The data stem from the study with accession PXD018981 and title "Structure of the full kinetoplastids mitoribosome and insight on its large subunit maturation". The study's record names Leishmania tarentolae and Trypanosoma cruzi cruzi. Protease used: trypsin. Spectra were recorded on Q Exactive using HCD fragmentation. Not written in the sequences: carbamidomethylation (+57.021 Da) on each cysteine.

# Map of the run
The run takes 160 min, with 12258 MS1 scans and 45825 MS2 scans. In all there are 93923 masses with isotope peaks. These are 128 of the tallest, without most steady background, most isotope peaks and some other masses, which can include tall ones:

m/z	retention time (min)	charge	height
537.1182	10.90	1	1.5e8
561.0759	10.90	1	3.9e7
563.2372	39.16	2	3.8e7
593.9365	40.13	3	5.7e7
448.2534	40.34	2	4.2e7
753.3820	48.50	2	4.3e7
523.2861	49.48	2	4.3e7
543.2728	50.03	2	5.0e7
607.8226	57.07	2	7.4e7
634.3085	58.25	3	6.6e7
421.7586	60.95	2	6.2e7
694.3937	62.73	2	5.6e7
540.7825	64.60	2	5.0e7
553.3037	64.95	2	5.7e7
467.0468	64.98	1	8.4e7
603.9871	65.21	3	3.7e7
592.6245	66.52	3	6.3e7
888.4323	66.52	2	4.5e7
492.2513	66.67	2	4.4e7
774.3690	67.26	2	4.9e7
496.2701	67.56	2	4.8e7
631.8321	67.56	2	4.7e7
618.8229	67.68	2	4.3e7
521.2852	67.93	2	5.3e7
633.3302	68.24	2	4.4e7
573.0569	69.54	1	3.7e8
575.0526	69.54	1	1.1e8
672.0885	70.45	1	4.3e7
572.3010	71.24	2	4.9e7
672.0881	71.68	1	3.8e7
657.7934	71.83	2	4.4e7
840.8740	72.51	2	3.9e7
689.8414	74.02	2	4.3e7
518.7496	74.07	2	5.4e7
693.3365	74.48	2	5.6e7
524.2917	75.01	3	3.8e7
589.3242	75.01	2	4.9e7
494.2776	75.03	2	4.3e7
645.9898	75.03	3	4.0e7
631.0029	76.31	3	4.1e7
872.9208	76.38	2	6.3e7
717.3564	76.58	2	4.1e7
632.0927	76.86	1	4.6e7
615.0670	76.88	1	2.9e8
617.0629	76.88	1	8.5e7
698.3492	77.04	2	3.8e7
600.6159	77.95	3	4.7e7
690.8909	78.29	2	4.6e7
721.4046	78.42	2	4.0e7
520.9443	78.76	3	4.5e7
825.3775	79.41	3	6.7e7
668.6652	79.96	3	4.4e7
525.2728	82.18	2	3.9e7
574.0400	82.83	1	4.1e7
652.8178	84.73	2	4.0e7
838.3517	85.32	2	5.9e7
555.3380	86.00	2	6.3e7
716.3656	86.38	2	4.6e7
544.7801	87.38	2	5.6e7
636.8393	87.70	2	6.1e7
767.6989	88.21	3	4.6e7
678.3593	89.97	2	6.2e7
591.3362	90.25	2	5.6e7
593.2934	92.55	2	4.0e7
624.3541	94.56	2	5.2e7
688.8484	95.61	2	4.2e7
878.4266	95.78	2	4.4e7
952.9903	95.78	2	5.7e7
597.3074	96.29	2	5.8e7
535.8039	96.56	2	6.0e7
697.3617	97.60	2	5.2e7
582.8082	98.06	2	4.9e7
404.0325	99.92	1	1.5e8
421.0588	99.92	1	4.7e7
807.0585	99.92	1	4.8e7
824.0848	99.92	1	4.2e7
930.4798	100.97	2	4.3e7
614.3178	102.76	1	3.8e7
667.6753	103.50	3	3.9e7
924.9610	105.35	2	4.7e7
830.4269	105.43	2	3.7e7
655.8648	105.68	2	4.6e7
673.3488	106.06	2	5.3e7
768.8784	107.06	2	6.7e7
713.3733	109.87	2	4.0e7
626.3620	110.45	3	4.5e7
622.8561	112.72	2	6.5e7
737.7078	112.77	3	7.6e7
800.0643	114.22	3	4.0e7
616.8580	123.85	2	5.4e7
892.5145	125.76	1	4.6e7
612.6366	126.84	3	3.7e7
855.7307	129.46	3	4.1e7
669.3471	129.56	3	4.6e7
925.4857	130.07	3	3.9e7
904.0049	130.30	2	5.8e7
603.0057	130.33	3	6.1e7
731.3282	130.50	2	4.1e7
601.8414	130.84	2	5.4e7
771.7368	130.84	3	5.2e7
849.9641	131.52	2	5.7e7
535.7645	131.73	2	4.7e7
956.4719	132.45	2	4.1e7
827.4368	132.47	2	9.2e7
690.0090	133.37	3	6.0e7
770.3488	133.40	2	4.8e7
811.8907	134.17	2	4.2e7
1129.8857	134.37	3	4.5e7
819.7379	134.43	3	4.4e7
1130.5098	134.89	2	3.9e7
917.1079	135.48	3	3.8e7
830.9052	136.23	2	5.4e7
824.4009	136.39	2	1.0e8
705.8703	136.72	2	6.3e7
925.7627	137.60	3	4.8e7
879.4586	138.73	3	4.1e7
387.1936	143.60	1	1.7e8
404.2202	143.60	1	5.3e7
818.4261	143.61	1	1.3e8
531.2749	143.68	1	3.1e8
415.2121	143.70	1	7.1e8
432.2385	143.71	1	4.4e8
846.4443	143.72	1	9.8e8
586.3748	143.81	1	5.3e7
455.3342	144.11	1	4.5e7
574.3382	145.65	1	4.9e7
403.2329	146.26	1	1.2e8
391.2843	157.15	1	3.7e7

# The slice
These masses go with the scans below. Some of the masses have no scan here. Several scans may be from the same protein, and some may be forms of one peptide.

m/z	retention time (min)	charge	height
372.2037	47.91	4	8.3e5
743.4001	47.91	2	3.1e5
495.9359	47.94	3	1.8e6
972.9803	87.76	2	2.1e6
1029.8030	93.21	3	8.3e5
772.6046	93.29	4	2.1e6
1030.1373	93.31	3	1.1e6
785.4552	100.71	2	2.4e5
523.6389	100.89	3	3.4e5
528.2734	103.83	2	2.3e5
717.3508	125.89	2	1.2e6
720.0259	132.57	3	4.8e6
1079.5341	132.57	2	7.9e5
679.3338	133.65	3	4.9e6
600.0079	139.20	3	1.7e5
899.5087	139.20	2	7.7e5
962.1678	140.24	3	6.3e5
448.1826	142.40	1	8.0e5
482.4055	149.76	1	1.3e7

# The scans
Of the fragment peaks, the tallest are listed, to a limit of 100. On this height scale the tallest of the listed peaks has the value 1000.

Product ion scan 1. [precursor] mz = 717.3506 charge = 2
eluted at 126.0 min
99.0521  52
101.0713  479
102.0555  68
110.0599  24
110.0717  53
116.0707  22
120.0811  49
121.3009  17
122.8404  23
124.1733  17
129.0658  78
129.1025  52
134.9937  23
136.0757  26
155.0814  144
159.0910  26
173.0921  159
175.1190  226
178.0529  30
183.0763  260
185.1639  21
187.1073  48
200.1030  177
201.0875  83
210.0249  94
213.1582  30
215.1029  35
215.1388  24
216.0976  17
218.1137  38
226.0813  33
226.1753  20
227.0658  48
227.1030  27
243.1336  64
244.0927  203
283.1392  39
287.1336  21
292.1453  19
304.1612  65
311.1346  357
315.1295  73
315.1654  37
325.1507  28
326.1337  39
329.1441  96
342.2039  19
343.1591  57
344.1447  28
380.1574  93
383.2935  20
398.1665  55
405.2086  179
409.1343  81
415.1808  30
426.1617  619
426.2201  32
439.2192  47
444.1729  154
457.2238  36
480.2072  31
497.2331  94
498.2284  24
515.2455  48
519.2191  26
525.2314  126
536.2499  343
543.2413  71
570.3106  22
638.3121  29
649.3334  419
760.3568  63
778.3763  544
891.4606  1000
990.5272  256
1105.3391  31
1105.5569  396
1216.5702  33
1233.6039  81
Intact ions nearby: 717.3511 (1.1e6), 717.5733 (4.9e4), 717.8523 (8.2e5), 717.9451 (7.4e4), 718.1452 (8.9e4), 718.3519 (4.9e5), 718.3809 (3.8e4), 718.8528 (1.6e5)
Annotated peaks: y7 = 891.4606 | b4-H2O = 426.1617 | y6 = 778.3763 | immonium Q = 101.0713 | y5 = 649.3334 | y9 = 1105.5569 | b3-H2O = 311.1346 | y4 = 536.2499 | b2-H2O = 183.0763 | y8 = 990.5272 | y1 = 175.1190 | int QD = 244.0927 | y3 = 405.2086 | int AQ = 200.1030 | a2 = 173.0921 | b4 = 444.1729 | b5-H2O = 525.2314 | b3 = 329.1441 | b2 = 201.0875 | y10 = 1233.6039 | int AQD = 315.1295 | b5 = 543.2413 | a1 = 102.0555 | y2 = 304.1612 | int LE = 243.1336 | int QDV = 343.1591 | a5 = 515.2455 | int DV-CO = 187.1073 | int DV = 215.1029 | int VL = 213.1582 | b6-H2O = 638.3121 | y4-NH3 = 519.2191 | int LE-CO = 215.1388 | int VL-CO = 185.1639 | y2-NH3 = 287.1336 | int VLE = 342.2039 | int QD-CO = 216.0976
Proposed sequence: EAQDVLELMTER (confidence 99%)
Source protein: Pentacotripeptide-repeat region of PRORP domain-containing protein (LtaPh_1809200, A0A640KFG6)

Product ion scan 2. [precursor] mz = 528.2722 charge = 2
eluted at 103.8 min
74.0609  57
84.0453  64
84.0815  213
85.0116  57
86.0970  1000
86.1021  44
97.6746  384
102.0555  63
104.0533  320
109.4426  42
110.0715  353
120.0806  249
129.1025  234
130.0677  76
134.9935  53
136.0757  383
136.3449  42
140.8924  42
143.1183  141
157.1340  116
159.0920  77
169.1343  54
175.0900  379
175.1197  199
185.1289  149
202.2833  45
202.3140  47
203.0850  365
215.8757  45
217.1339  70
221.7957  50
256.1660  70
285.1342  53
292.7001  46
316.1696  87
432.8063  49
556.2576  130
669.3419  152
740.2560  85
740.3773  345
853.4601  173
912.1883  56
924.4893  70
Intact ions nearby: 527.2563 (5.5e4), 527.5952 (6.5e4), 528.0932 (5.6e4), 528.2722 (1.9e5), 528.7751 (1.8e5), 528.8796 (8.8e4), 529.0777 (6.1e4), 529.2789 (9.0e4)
Annotated peaks: immonium L/I = 86.0970 | immonium Y = 136.0757 | a2 = 175.0900 | b2 = 203.0850 | y6 = 740.3773 | immonium M = 104.0533 | y1 = 175.1197 | y7 = 853.4601 | y5 = 669.3419 | int AI = 185.1289 | y4 = 556.2576 | int AI-CO = 157.1340 | b3 = 316.1696 | int AIA = 256.1660 | y8 = 924.4893
Proposed sequence: MAIALSMYR (confidence 99%)
Source protein: Pentacotripeptide-repeat region of PRORP domain-containing protein (LtaPh_1809200, A0A640KFG6)

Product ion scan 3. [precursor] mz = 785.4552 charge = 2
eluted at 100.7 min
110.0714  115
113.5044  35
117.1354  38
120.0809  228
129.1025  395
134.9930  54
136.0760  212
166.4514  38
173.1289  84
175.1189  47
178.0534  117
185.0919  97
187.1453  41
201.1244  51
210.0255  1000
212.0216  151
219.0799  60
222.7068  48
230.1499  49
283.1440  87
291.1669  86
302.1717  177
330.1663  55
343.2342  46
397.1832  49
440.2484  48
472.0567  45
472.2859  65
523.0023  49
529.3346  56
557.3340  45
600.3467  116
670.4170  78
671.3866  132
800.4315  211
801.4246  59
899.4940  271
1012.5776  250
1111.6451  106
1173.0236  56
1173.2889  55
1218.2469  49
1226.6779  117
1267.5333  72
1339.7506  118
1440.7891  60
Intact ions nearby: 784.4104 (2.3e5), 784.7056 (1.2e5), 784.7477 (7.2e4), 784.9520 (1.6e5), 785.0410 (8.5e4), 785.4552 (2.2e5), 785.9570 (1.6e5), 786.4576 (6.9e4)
Annotated peaks: y9 = 899.4940 | y10 = 1012.5776 | y8 = 800.4315 | y7 = 671.3866 | y13 = 1339.7506 | y12 = 1226.6779 | y6 = 600.3467 | y11 = 1111.6451 | b6 = 670.4170 | y4 = 472.2859 | y14 = 1440.7891 | a5 = 529.3346 | int TLD = 330.1663 | b2 = 230.1499 | b4-H2O = 440.2484 | y1 = 175.1189 | b3 = 343.2342 | b5 = 557.3340
Proposed sequence: KTLDVLVEAGAPLSR with an M+1 precursor (confidence 99%)
Source protein: Pentacotripeptide-repeat region of PRORP domain-containing protein (LtaPh_1809200, A0A640KFG6)

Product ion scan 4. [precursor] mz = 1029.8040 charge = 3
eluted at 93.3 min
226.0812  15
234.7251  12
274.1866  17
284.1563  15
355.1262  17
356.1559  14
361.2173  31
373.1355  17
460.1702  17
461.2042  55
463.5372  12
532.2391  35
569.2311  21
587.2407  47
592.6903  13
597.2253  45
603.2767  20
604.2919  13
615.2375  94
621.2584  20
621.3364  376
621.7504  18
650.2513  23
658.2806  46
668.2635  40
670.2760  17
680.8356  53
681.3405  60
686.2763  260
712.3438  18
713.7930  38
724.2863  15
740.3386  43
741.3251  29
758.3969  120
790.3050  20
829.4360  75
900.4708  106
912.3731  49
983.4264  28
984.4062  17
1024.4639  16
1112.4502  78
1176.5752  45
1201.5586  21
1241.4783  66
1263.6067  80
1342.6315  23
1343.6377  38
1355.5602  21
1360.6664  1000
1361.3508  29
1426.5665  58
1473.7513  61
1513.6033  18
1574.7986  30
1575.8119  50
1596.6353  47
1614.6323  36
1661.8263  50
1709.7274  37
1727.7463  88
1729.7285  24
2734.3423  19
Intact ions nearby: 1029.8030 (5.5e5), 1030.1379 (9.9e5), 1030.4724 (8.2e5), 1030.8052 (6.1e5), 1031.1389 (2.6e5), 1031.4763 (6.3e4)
Annotated peaks: y12 = 1360.6664 | y5 = 621.3364 | b7 = 686.2763 | y6 = 758.3969 | y8 = 900.4708 | b6 = 615.2375 | b17 = 1727.7463 | y11 = 1263.6067 | b11 = 1112.4502 | y7 = 829.4360 | b12 = 1241.4783 | y13 = 1473.7513 | y12++ isotope = 681.3405 | b14 = 1426.5665 | int PSFE = 461.2042 | y12++ = 680.8356 | y14 isotope = 1575.8119 | y15 = 1661.8263 | b9 = 912.3731 | b16-H2O = 1596.6353 | a6 = 587.2407 | a7 = 658.2806 | y10 = 1176.5752 | b6-H2O = 597.2253 | b7-H2O = 668.2635 | y12-NH3 = 1343.6377 | b14++ = 713.7930 | b17-H2O = 1709.7274 | b16 = 1614.6323 | int PSFEA = 532.2391 | y3 = 361.2173 | y14 = 1574.7986 | y12-H2O = 1342.6315 | y22++ = 1201.5586 | b13 = 1355.5602 | b12++ = 621.2584 | int PSFEAA = 603.2767 | b15 = 1513.6033 | y2 = 274.1866 | b5-H2O = 460.1702 | b4-H2O = 373.1355
Proposed sequence: STDSSHAPEAEENASTLPSFEAAHPYSVR (confidence 99%)
Source protein: Pentacotripeptide-repeat region of PRORP domain-containing protein (LtaPh_1809200, A0A640KFG6)

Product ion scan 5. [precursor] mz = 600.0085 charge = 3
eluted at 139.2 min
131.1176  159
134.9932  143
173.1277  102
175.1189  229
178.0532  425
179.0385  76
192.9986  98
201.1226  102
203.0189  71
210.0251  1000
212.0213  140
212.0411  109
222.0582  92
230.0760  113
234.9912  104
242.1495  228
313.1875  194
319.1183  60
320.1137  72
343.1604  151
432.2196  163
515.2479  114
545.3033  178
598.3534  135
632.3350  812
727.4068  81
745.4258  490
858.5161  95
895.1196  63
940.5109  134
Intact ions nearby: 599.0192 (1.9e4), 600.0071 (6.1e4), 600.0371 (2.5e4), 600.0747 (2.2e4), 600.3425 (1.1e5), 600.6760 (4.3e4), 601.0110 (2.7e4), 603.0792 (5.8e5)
Annotated peaks: y5 = 632.3350 | y6 = 745.4258 | y1 = 175.1189 | b2 = 242.1495 | b3 = 313.1875 | y4 = 545.3033 | y3 = 432.2196 | int LND = 343.1604 | b6 = 598.3534 | b9 = 940.5109 | int ND = 230.0760 | int LS = 201.1226 | int LS-CO = 173.1277 | y6-H2O = 727.4068
Proposed sequence: LQALTALNDLLSLQER (confidence 99%)
Source protein: Pentacotripeptide-repeat region of PRORP domain-containing protein (LtaPh_1809200, A0A640KFG6)

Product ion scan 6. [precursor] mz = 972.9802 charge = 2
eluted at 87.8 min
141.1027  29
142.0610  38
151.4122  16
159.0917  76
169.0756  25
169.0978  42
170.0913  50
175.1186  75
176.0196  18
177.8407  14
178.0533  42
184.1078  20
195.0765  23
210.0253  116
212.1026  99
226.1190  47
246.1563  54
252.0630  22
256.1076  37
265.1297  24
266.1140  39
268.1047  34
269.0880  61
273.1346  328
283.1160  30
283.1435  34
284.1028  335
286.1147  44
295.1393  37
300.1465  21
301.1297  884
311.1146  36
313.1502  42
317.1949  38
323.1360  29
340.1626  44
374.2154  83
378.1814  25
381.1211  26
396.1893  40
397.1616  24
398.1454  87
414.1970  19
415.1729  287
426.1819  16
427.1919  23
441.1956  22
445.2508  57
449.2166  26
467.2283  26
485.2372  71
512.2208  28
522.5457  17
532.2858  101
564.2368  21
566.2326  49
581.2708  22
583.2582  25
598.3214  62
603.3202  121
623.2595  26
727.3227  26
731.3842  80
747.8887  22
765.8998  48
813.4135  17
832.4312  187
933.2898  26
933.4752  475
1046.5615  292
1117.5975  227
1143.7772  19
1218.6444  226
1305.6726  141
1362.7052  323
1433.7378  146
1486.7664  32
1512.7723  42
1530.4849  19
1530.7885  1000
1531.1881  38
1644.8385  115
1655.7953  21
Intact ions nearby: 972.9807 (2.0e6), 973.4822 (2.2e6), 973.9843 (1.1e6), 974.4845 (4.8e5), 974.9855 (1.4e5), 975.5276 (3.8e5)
Annotated peaks: y17 = 1530.7885 | b2 = 301.1297 | y10 = 933.4752 | b2-NH3 = 284.1028 | a2 = 273.1346 | y15 = 1362.7052 | y11 = 1046.5615 | b3 = 415.1729 | y12 = 1117.5975 | y13 = 1218.6444 | y9 = 832.4312 | y16 = 1433.7378 | y14 = 1305.6726 | y7 = 603.3202 | y18 = 1644.8385 | y6 = 532.2858 | int NP = 212.1026 | b3-NH3 = 398.1454 | y4 = 374.2154 | y8 = 731.3842 | immonium W = 159.0917 | y1 = 175.1186 | int PAGSTA = 485.2372 | y5 = 445.2508 | y2 = 246.1563 | b5-NH3 = 566.2326 | y17++ = 765.8998 | int PAG = 226.1190 | int NPAG = 340.1626 | int PAGS = 313.1502 | y17-H2O = 1512.7723 | int PA = 169.0978 | y3 = 317.1949 | b2-H2O = 283.1160 | int PA-CO = 141.1027 | b4 = 512.2208 | b7 = 727.3227 | b6-NH3 = 623.2595 | b5 = 583.2582 | b3-H2O = 397.1616 | int NP-CO = 184.1078 | int PAGST = 414.1970
Proposed sequence: NWNPAGSTAITTQASAGAAR (confidence 99%)
Source protein: Pentacotripeptide-repeat region of PRORP domain-containing protein (LtaPh_1809200, A0A640KFG6)

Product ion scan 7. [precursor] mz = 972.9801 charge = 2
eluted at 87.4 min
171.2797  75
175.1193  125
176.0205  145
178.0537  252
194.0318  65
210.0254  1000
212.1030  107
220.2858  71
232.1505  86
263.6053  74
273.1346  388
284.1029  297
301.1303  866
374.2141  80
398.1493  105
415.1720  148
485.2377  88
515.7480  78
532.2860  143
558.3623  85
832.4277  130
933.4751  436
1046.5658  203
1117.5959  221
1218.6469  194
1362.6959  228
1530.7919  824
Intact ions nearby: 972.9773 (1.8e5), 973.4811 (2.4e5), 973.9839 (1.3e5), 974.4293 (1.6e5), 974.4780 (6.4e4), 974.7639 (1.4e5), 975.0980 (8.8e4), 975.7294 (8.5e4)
Same precursor as scan 6 and at about the same time. The peaks in common include that scan's y6, y9, y10, y11, y12, y13, y15 and y17.
Annotated peaks: b2 = 301.1303 | y17 = 1530.7919 | y10 = 933.4751 | a2 = 273.1346 | b2-NH3 = 284.1029 | y15 = 1362.6959 | y12 = 1117.5959 | y11 = 1046.5658 | y13 = 1218.6469 | b3 = 415.1720 | y6 = 532.2860 | y9 = 832.4277 | y1 = 175.1193 | int NP = 212.1030 | b3-NH3 = 398.1493 | int PAGSTA = 485.2377 | y4 = 374.2141
Proposed sequence: NWNPAGSTAITTQASAGAAR (confidence 99%)
Source protein: Pentacotripeptide-repeat region of PRORP domain-containing protein (LtaPh_1809200, A0A640KFG6)

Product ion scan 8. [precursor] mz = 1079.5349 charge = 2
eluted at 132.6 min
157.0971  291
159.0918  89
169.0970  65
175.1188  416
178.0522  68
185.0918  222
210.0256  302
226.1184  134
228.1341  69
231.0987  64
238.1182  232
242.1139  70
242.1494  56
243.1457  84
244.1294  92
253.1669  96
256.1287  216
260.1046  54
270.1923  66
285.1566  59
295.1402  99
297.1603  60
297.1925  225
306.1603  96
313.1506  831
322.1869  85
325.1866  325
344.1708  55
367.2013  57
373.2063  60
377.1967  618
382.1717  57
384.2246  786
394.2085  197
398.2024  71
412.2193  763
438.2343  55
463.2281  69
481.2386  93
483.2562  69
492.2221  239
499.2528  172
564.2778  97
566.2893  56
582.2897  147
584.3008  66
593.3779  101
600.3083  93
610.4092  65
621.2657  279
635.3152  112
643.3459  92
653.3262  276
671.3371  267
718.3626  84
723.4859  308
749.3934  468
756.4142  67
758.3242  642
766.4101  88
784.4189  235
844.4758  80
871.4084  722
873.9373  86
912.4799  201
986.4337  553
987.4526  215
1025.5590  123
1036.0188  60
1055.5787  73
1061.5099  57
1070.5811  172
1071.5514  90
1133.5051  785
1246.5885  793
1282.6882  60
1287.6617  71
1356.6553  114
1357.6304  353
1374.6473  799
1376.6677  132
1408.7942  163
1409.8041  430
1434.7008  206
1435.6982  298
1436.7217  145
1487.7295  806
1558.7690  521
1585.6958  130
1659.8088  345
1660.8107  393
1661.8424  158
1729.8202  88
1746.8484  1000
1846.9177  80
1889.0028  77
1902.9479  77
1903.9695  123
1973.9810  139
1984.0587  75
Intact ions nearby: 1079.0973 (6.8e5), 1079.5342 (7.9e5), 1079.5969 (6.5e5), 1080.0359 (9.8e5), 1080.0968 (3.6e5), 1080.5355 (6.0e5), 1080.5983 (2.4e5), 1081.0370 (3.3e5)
Annotated peaks: y15 = 1746.8484 | b4 = 313.1506 | y12 = 1487.7295 | y11 = 1374.6473 | y10 = 1246.5885 | a5 = 384.2246 | y9 = 1133.5051 | b5 = 412.2193 | y7 = 871.4084 | y6 = 758.3242 | y3 = 377.1967 | y8 = 986.4337 | y13 = 1558.7690 | y1 = 175.1188 | y14 isotope = 1660.8107 | y11-NH3 = 1357.6304 | y14 = 1659.8088 | int PAGV = 325.1866 | a2 = 157.0971 | y5 = 621.2657 | b8-H2O = 653.3262 | b8 = 671.3371 | y4 = 492.2221 | b9 = 784.4189 | b3-H2O = 238.1182 | b2 = 185.0918 | b3 = 256.1287 | b10 = 912.4799 | b5-H2O = 394.2085 | b6 = 499.2528 | b7-H2O = 582.2897 | y18 = 1973.9810 | int PAG = 226.1184 | b11 = 1025.5590 | b4-H2O = 295.1402 | y2 = 306.1603 | b6-H2O = 481.2386 | int GVS = 244.1294 | a8 = 643.3459 | b9-H2O = 766.4101 | y15-NH3 = 1729.8202 | y17 = 1902.9479 | b13 = 1287.6617 | a3 = 228.1341 | int PA = 169.0970 | int STAL = 373.2063 | y19++ = 1036.0188 | a4 = 285.1566 | int LQ = 242.1494
Proposed sequence: SPAGVSTALQLFDIHEDAMR (confidence 99%)
Source protein: Pentacotripeptide-repeat region of PRORP domain-containing protein (LtaPh_1809200, A0A640KFG6)
Probable co-eluting peptide: IRNLLLPPNYVDSSTLWR/2 at m/z 1079.09, with b2 = 270.1923 | b6 = 723.4859 | y6 = 749.3934 | b12 = 1408.7942 | y12 = 1434.7008

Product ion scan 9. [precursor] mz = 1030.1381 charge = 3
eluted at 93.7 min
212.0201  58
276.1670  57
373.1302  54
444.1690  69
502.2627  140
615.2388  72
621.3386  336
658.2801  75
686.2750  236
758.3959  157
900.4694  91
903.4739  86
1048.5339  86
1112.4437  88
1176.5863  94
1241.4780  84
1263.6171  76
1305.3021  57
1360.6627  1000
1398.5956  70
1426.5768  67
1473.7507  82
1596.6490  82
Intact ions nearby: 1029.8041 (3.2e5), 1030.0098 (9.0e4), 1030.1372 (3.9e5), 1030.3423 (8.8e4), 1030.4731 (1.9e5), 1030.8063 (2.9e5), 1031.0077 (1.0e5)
Annotated peaks: y12 = 1360.6627 | y5 = 621.3386 | b7 = 686.2750 | y6 = 758.3959 | y10 = 1176.5863 | y8 = 900.4694 | b11 = 1112.4437 | b12 = 1241.4780 | y13 = 1473.7507 | b16-H2O = 1596.6490 | y11 = 1263.6171 | a7 = 658.2801 | b6 = 615.2388 | b27-H2O++ = 1398.5956 | b14 = 1426.5768 | b4-H2O = 373.1302
Proposed sequence: STDSSHAPEAEENASTLPSFEAAHPYSVR with an M+1 precursor (confidence 90%)
Source protein: Pentacotripeptide-repeat region of PRORP domain-containing protein (LtaPh_1809200, A0A640KFG6)

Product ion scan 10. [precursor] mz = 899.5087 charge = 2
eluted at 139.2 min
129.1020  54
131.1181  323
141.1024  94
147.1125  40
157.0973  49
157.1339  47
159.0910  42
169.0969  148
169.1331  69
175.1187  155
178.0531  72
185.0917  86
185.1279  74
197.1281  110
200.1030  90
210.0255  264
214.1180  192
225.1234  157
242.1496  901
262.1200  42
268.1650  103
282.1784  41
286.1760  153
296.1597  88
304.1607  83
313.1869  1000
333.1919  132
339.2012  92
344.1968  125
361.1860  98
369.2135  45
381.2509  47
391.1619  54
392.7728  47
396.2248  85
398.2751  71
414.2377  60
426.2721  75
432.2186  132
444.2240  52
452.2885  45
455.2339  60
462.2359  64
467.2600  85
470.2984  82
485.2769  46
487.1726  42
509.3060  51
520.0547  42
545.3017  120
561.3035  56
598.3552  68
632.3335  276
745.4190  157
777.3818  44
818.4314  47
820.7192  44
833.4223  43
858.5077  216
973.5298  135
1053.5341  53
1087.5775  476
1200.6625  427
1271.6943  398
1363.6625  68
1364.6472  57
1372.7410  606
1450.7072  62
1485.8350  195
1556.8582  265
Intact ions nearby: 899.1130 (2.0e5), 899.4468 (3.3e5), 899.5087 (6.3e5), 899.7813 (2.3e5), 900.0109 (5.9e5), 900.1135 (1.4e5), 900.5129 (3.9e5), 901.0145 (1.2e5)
Same neutral mass as scan 5, in a different charge state and at about the same time. Shared peaks include that scan's b2, b3, b6, y1, y3, y4, y5 and y6.
Annotated peaks: b3 = 313.1869 | b2 = 242.1496 | y12 = 1372.7410 | y9 = 1087.5775 | y10 = 1200.6625 | y11 = 1271.6943 | y5 = 632.3335 | y14 = 1556.8582 | y7 = 858.5077 | y13 = 1485.8350 | b2-NH3 = 225.1234 | y6 = 745.4190 | y1 = 175.1187 | int ALT = 286.1760 | y8 = 973.5298 | y3 = 432.2186 | y4 = 545.3017 | int ALT-H2O = 268.1650 | int QA = 200.1030 | b3-NH3 = 296.1597 | y2 = 304.1607 | b4 = 426.2721 | int AL = 185.1279 | a4 = 398.2751 | b6 = 598.3552 | b5-H2O = 509.3060 | int AL-CO = 157.1339
Proposed sequence: LQALTALNDLLSLQER (confidence 99%)
Source protein: Pentacotripeptide-repeat region of PRORP domain-containing protein (LtaPh_1809200, A0A640KFG6)

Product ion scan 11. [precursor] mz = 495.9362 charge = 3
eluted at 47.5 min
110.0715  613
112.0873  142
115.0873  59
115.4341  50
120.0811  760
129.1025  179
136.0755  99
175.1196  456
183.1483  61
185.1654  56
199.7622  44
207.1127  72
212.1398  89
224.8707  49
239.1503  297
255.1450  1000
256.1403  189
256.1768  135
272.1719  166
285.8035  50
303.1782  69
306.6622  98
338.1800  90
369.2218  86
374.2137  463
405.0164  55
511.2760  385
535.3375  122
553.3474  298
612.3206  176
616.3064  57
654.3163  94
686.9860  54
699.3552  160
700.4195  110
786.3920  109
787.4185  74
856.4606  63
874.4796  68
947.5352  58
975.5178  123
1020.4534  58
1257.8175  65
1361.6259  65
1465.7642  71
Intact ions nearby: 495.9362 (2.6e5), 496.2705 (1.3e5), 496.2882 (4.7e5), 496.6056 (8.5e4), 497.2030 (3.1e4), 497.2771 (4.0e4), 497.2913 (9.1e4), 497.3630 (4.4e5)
Annotated peaks: b2-NH3++ = 120.0811 | immonium H = 110.0715 | y3 = 374.2137 | y1 = 175.1196 | y4 = 511.2760 | b5 = 553.3474 | b2-NH3 = 239.1503 | y4++ = 256.1403 | y5 = 612.3206 | y6 = 699.3552 | immonium R-NH3 = 112.0873 | b2 = 256.1768 | b9 = 975.5178 | b5-H2O = 535.3375 | b6 = 700.4195 | y7 = 786.3920 | y5++ = 306.6622 | y2 = 303.1782 | b8 = 874.4796 | b8-H2O = 856.4606 | a9 = 947.5352
Proposed sequence: VRPLSFSSTHAQR (confidence 99%)
Source protein: Pentacotripeptide-repeat region of PRORP domain-containing protein (LtaPh_1809200, A0A640KFG6)

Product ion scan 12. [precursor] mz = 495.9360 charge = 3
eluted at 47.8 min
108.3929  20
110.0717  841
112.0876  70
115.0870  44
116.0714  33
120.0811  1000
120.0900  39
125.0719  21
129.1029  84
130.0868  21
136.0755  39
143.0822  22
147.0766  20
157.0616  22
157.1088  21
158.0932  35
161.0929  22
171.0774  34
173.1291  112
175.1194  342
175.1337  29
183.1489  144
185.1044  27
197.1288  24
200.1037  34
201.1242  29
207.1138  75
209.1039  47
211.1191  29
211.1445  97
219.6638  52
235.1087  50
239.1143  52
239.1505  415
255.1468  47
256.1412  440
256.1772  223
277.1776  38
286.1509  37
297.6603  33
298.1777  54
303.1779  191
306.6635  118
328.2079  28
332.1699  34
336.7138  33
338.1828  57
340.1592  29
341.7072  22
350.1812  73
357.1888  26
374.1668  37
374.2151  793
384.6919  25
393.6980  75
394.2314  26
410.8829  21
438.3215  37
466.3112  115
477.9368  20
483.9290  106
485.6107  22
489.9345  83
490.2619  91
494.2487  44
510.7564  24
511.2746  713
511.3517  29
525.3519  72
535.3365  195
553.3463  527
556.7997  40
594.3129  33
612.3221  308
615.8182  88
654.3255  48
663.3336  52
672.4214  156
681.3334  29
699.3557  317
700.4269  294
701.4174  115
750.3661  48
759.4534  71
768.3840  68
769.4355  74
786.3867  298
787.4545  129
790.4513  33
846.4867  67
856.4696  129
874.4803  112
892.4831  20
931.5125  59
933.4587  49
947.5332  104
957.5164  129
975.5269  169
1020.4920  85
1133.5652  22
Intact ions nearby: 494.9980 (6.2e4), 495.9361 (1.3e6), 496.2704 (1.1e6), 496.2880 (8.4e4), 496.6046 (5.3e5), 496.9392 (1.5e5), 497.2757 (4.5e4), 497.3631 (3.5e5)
Same precursor as scan 11 and at about the same time. Shared peaks include scan 11's y2, y3, y4, y4++, y5, y5++, y6 and y7.
Annotated peaks: b2-NH3++ = 120.0811 | immonium H = 110.0717 | y3 = 374.2151 | y4 = 511.2746 | b5 = 553.3463 | y4++ = 256.1412 | b2-NH3 = 239.1505 | y1 = 175.1194 | y6 = 699.3557 | y5 = 612.3221 | y7 = 786.3867 | b2 = 256.1772 | b5-H2O = 535.3365 | y2 = 303.1779 | b9 = 975.5269 | int PL-CO = 183.1489 | b8-H2O = 856.4696 | b9-H2O = 957.5164 | b7 = 787.4545 | y5++ = 306.6635 | b4 = 466.3112 | b8 = 874.4803 | int LS-CO = 173.1291 | a9 = 947.5332 | int PL = 211.1445 | p-NH3+++ = 490.2619 | y11++ = 615.8182 | y9 = 1020.4920 | p-H2O+++ = 489.9345 | int SF-CO = 207.1138 | y7++ = 393.6980 | b7-H2O = 769.4355 | y6++ = 350.1812 | a5 = 525.3519 | a7 = 759.4534 | immonium R-NH3 = 112.0876 | y7-H2O = 768.3840 | a8 = 846.4867 | int PLS = 298.1777 | int TH = 239.1143 | int SF = 235.1087 | y8 = 933.4587 | int HA = 209.1039 | y4-NH3 = 494.2487 | b10++ = 556.7997 | b5++ = 277.1776 | y2-NH3 = 286.1509 | a4 = 438.3215 | y1-NH3 = 158.0932 | int AQ = 200.1037 | y5-H2O++ = 297.6603 | y5-H2O = 594.3129 | int LS = 201.1242 | int TH-CO = 211.1191 | b7++ = 394.2314 | y3-NH3 = 357.1888 | y7-H2O++ = 384.6919 | y10 = 1133.5652 | b6-H2O++ = 341.7072 | y1-H2O = 157.1088 | y11+++ = 410.8829
Proposed sequence: VRPLSFSSTHAQR (confidence 99%)
Source protein: Pentacotripeptide-repeat region of PRORP domain-containing protein (LtaPh_1809200, A0A640KFG6)

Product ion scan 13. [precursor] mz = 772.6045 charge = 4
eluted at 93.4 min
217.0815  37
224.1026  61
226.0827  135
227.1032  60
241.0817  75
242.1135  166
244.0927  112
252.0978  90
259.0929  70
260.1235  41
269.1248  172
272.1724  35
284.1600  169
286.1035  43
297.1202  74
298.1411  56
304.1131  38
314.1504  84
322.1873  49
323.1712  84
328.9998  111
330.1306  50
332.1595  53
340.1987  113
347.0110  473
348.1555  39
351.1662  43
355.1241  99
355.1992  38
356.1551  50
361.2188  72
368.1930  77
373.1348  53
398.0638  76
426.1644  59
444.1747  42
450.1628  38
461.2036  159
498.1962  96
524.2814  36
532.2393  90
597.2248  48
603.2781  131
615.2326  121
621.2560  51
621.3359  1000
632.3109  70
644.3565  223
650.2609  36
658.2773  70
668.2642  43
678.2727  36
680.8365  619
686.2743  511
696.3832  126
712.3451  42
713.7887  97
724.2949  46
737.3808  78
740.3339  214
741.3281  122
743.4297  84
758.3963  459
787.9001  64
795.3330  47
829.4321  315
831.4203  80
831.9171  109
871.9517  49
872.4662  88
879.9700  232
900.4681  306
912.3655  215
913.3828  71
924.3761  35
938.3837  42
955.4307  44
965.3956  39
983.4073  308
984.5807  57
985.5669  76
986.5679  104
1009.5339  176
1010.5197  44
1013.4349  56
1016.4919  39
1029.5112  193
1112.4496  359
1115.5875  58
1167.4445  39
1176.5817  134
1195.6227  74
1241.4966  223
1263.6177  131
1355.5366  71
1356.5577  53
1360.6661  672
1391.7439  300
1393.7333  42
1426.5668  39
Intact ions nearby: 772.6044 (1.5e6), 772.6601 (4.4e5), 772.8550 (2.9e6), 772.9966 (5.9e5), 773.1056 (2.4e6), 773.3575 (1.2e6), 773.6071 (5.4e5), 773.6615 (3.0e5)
Same neutral mass as scan 4, in a different charge state and at about the same time. The peaks in common include scan 4's y5, y6, y7, y8, y10, y11, y12 and y12++.
Annotated peaks: y5 = 621.3359 | y12 = 1360.6661 | y12++ = 680.8365 | b7 = 686.2743 | y6 = 758.3963 | b11 = 1112.4496 | y7 = 829.4321 | b10 = 983.4073 | y8 = 900.4681 | b12 = 1241.4966 | b9 = 912.3655 | y9 = 1029.5112 | int AST-H2O = 242.1135 | int PSFE = 461.2036 | int EN-H2O = 226.0827 | y10 = 1176.5817 | int PSFEAA = 603.2781 | y11 = 1263.6177 | b6 = 615.2326 | int EN = 244.0927 | y15++ isotope = 831.9171 | b14++ = 713.7887 | int PSFEA = 532.2393 | int PSF-H2O = 314.1504 | y15++ = 831.4203 | y13++ = 737.3808 | int EE-H2O = 241.0817 | y3 = 361.2188 | b13 = 1355.5366 | int EE = 259.0929 | y11++ = 632.3109 | a7 = 658.2773 | y14++ = 787.9001 | int PE = 227.1032 | int APE = 298.1411 | int PSF = 332.1595 | b4-H2O = 373.1348 | b12++ = 621.2560 | int EAE = 330.1306 | b6-H2O = 597.2248 | b7-H2O = 668.2642 | b3-H2O = 286.1035 | int AEEN = 444.1747 | int AST = 260.1235 | b10-H2O = 965.3956 | int FEA = 348.1555 | b14 = 1426.5668 | b3 = 304.1131 | int TD = 217.0815 | b13++ = 678.2727 | y4 = 524.2814
Proposed sequence: STDSSHAPEAEENASTLPSFEAAHPYSVR (confidence 99%)
Source protein: Pentacotripeptide-repeat region of PRORP domain-containing protein (LtaPh_1809200, A0A640KFG6)

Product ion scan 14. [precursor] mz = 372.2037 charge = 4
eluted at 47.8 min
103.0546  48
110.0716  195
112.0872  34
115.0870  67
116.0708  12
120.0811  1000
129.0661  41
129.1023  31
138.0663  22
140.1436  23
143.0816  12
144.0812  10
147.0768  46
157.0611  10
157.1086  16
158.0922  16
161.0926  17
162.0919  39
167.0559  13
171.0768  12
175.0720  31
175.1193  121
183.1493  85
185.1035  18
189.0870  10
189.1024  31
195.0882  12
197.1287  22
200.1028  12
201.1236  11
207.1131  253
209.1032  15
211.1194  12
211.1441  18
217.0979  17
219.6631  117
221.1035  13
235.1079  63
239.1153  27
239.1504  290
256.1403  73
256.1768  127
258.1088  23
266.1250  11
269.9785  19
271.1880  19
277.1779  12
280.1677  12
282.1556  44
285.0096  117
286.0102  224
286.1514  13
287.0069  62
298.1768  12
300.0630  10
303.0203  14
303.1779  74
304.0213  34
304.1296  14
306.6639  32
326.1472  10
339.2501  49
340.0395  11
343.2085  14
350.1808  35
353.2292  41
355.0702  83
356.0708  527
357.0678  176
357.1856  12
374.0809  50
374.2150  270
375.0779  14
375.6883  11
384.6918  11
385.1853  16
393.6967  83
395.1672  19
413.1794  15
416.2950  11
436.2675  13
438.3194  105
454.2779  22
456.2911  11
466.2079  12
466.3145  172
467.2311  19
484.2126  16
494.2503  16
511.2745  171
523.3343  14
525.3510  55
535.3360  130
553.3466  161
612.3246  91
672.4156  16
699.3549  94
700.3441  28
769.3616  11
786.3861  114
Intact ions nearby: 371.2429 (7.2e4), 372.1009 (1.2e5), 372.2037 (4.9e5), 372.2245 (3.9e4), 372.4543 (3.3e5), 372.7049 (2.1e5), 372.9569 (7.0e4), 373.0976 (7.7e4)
Same neutral mass as scan 12, in a different charge state and at about the same time. Shared peaks include that scan's y4, y4++, y5, y5++, y6, y6++, y7 and y7++.
Annotated peaks: b2-NH3++ = 120.0811 | b2-NH3 = 239.1504 | y3 = 374.2150 | int SF-CO = 207.1131 | immonium H = 110.0716 | b4 = 466.3145 | y4 = 511.2745 | b5 = 553.3466 | b5-H2O = 535.3360 | b2 = 256.1768 | y1 = 175.1193 | y7 = 786.3861 | a4 = 438.3194 | y6 = 699.3549 | y5 = 612.3246 | int PL-CO = 183.1493 | y7++ = 393.6967 | y2 = 303.1779 | y4++ = 256.1403 | int SF = 235.1079 | a5 = 525.3510 | int SS-CO = 147.0768 | b3 = 353.2292 | y6++ = 350.1808 | immonium R-NH3 = 112.0872 | y5++ = 306.6639 | int SS = 175.0720 | int TH = 239.1153 | int RPLS = 454.2779 | y8++ = 467.2311 | int PL = 211.1441 | int SF-H2O = 217.0979 | int ST-CO = 161.0926 | y7-NH3++ = 385.1853 | y1-H2O = 157.1086 | y1-NH3 = 158.0922 | y4-NH3 = 494.2503 | int HA = 209.1032 | int SSTH = 413.1794 | y2-NH3 = 286.1514 | int TH-H2O = 221.1035 | int PLS = 298.1768 | int AQ = 200.1028 | b5++ = 277.1779 | y3-NH3 = 357.1856 | int PLS-H2O = 280.1677 | int ST-H2O = 171.0768 | int TH-CO = 211.1194 | y7-NH3 = 769.3616 | y7-H2O++ = 384.6918 | int LS = 201.1236 | int SS-H2O = 157.0611 | int ST = 189.0870 | int STH = 326.1472
Proposed sequence: VRPLSFSSTHAQR (confidence 99%)
Source protein: Pentacotripeptide-repeat region of PRORP domain-containing protein (LtaPh_1809200, A0A640KFG6)

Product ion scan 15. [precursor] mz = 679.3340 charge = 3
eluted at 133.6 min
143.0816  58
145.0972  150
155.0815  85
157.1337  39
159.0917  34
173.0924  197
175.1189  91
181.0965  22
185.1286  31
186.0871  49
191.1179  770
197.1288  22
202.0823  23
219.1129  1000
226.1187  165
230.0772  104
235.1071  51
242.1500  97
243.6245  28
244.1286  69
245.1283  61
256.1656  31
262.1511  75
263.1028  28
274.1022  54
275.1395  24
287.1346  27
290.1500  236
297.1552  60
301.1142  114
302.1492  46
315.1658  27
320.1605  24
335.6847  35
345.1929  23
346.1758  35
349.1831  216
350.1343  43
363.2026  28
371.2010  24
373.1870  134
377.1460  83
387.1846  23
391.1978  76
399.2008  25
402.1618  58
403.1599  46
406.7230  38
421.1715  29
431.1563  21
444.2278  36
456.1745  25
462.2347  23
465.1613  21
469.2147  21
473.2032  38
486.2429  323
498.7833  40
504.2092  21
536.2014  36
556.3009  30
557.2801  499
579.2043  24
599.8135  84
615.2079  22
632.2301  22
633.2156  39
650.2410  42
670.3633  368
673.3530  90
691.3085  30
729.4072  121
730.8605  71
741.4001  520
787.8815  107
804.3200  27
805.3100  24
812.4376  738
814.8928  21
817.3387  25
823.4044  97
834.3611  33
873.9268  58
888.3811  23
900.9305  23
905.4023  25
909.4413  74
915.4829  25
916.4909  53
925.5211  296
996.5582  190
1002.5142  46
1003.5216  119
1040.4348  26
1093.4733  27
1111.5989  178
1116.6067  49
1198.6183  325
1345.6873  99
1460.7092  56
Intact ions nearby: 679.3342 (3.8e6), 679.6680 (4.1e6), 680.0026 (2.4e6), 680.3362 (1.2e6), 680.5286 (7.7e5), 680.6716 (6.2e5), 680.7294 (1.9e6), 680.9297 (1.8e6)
Annotated peaks: b2 = 219.1129 | a2 = 191.1179 | y8 = 812.4376 | y7 = 741.4001 | y5 = 557.2801 | y6 = 670.3633 | y12 = 1198.6183 | y4 = 486.2429 | y9 = 925.5211 | b3 = 290.1500 | y3 = 349.1831 | int AT = 173.0924 | y10 = 996.5582 | int AAT-H2O = 226.1187 | int AT-CO = 145.0972 | b4-H2O = 373.1870 | int AND = 301.1142 | y15++ = 787.8815 | int ND = 230.0772 | y13 = 1345.6873 | y16++ = 823.4044 | y1 = 175.1189 | y13++ = 673.3530 | int AT-H2O = 155.0815 | y12++ = 599.8135 | int NDF = 377.1460 | b4 = 391.1978 | y2 = 262.1511 | y18++ = 909.4413 | y14++ = 730.8605 | int AAT = 244.1286 | y17++ = 873.9268 | int TAND = 402.1618 | y14 = 1460.7092 | int SDA = 274.1022 | int FS = 235.1071 | int AN = 186.0871 | int DFS = 350.1343 | y10++ = 498.7833 | int AL-CO = 157.1337 | y8++ = 406.7230 | b5-H2O = 444.2278 | y6++ = 335.6847 | int AL = 185.1286 | int ALA = 256.1656 | y11++ = 556.3009 | b7 = 691.3085 | int FSDA = 421.1715 | int DF = 263.1028 | y4++ = 243.6245 | a4 = 363.2026 | int AATA = 315.1658 | int TAN = 287.1346 | b10 = 1040.4348 | y7++ = 371.2010 | y18-NH3++ = 900.9305 | int ND-CO = 202.0823 | b5 = 462.2347 | int SDAL = 387.1846 | y4-NH3 = 469.2147 | y16-NH3++ = 814.8928 | int DFSD = 465.1613
Proposed sequence: FAATANDFSDALAALAHSSR (confidence 99%)
Source protein: Pentacotripeptide-repeat region of PRORP domain-containing protein (LtaPh_1809200, A0A640KFG6)
Probable co-eluting peptide: AAVLSWPLCLAR/2 at m/z 678.88, with b2 = 143.0816 | b3 = 242.1500 | y6 = 729.4072 | y7 = 915.4829 | y8 = 1002.5142 | b10 = 1111.5989

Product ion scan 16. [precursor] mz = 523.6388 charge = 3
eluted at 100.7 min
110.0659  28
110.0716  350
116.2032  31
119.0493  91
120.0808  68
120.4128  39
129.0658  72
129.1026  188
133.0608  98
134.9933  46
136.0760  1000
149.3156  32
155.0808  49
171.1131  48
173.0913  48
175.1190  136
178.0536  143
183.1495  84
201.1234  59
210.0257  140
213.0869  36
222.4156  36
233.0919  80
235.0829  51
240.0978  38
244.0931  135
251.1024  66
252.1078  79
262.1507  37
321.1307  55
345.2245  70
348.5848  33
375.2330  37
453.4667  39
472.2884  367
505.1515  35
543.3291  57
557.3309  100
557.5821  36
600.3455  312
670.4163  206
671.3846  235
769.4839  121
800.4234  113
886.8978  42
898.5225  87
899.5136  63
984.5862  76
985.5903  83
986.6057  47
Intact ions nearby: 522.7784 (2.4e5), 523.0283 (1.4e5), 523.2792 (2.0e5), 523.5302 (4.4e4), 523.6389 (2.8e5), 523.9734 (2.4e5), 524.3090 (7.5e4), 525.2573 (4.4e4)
Annotated peaks: y4 = 472.2884 | y6 = 600.3455 | y7 = 671.3846 | b6 = 670.4163 | y1 = 175.1190 | b7 = 769.4839 | y8 = 800.4234 | b5 = 557.3309 | b8 = 898.5225 | y5 = 543.3291 | y3 = 375.2330 | y2 = 262.1507
Proposed sequence: KTLDVLVEAGAPLSR (confidence 99%)
Source protein: Pentacotripeptide-repeat region of PRORP domain-containing protein (LtaPh_1809200, A0A640KFG6)

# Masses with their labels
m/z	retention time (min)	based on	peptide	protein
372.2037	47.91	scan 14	VRPLSFSSTHAQR	Pentacotripeptide-repeat region of PRORP domain-containing protein (A0A640KFG6)
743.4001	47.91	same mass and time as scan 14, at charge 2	VRPLSFSSTHAQR	Pentacotripeptide-repeat region of PRORP domain-containing protein (A0A640KFG6)
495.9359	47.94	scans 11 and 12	VRPLSFSSTHAQR	Pentacotripeptide-repeat region of PRORP domain-containing protein (A0A640KFG6)
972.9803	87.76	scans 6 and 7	NWNPAGSTAITTQASAGAAR	Pentacotripeptide-repeat region of PRORP domain-containing protein (A0A640KFG6)
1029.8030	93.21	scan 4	STDSSHAPEAEENASTLPSFEAAHPYSVR	Pentacotripeptide-repeat region of PRORP domain-containing protein (A0A640KFG6)
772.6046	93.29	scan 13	STDSSHAPEAEENASTLPSFEAAHPYSVR	Pentacotripeptide-repeat region of PRORP domain-containing protein (A0A640KFG6)
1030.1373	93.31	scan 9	STDSSHAPEAEENASTLPSFEAAHPYSVR with an M+1 precursor	Pentacotripeptide-repeat region of PRORP domain-containing protein (A0A640KFG6)
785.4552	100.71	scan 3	KTLDVLVEAGAPLSR with an M+1 precursor	Pentacotripeptide-repeat region of PRORP domain-containing protein (A0A640KFG6)
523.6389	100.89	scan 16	KTLDVLVEAGAPLSR	Pentacotripeptide-repeat region of PRORP domain-containing protein (A0A640KFG6)
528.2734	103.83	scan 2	MAIALSMYR	Pentacotripeptide-repeat region of PRORP domain-containing protein (A0A640KFG6)
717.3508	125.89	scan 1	EAQDVLELMTER	Pentacotripeptide-repeat region of PRORP domain-containing protein (A0A640KFG6)
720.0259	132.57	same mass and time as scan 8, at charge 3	SPAGVSTALQLFDIHEDAMR	Pentacotripeptide-repeat region of PRORP domain-containing protein (A0A640KFG6)
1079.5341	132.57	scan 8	SPAGVSTALQLFDIHEDAMR	Pentacotripeptide-repeat region of PRORP domain-containing protein (A0A640KFG6)
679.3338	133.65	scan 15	FAATANDFSDALAALAHSSR	Pentacotripeptide-repeat region of PRORP domain-containing protein (A0A640KFG6)
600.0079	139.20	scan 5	LQALTALNDLLSLQER	Pentacotripeptide-repeat region of PRORP domain-containing protein (A0A640KFG6)
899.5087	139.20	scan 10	LQALTALNDLLSLQER	Pentacotripeptide-repeat region of PRORP domain-containing protein (A0A640KFG6)
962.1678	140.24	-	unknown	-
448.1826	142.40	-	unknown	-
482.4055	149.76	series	likely an ethoxylated polymer, one of a series 44.026 Da apart in neutral mass	-

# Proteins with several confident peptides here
- Scans 1, 2, 3, 4, 5, 6, 7, 8, 9, 10, 11, 12, 13, 14, 15 and 16: 9 peptides of Pentacotripeptide-repeat region of PRORP domain-containing protein (LtaPh_1809200, A0A640KFG6). These scans cover residues 46-78, 94-122, 279-294, 385-404, 449-457, 526-540, 555-566 and 586-605 of its 1092 residues.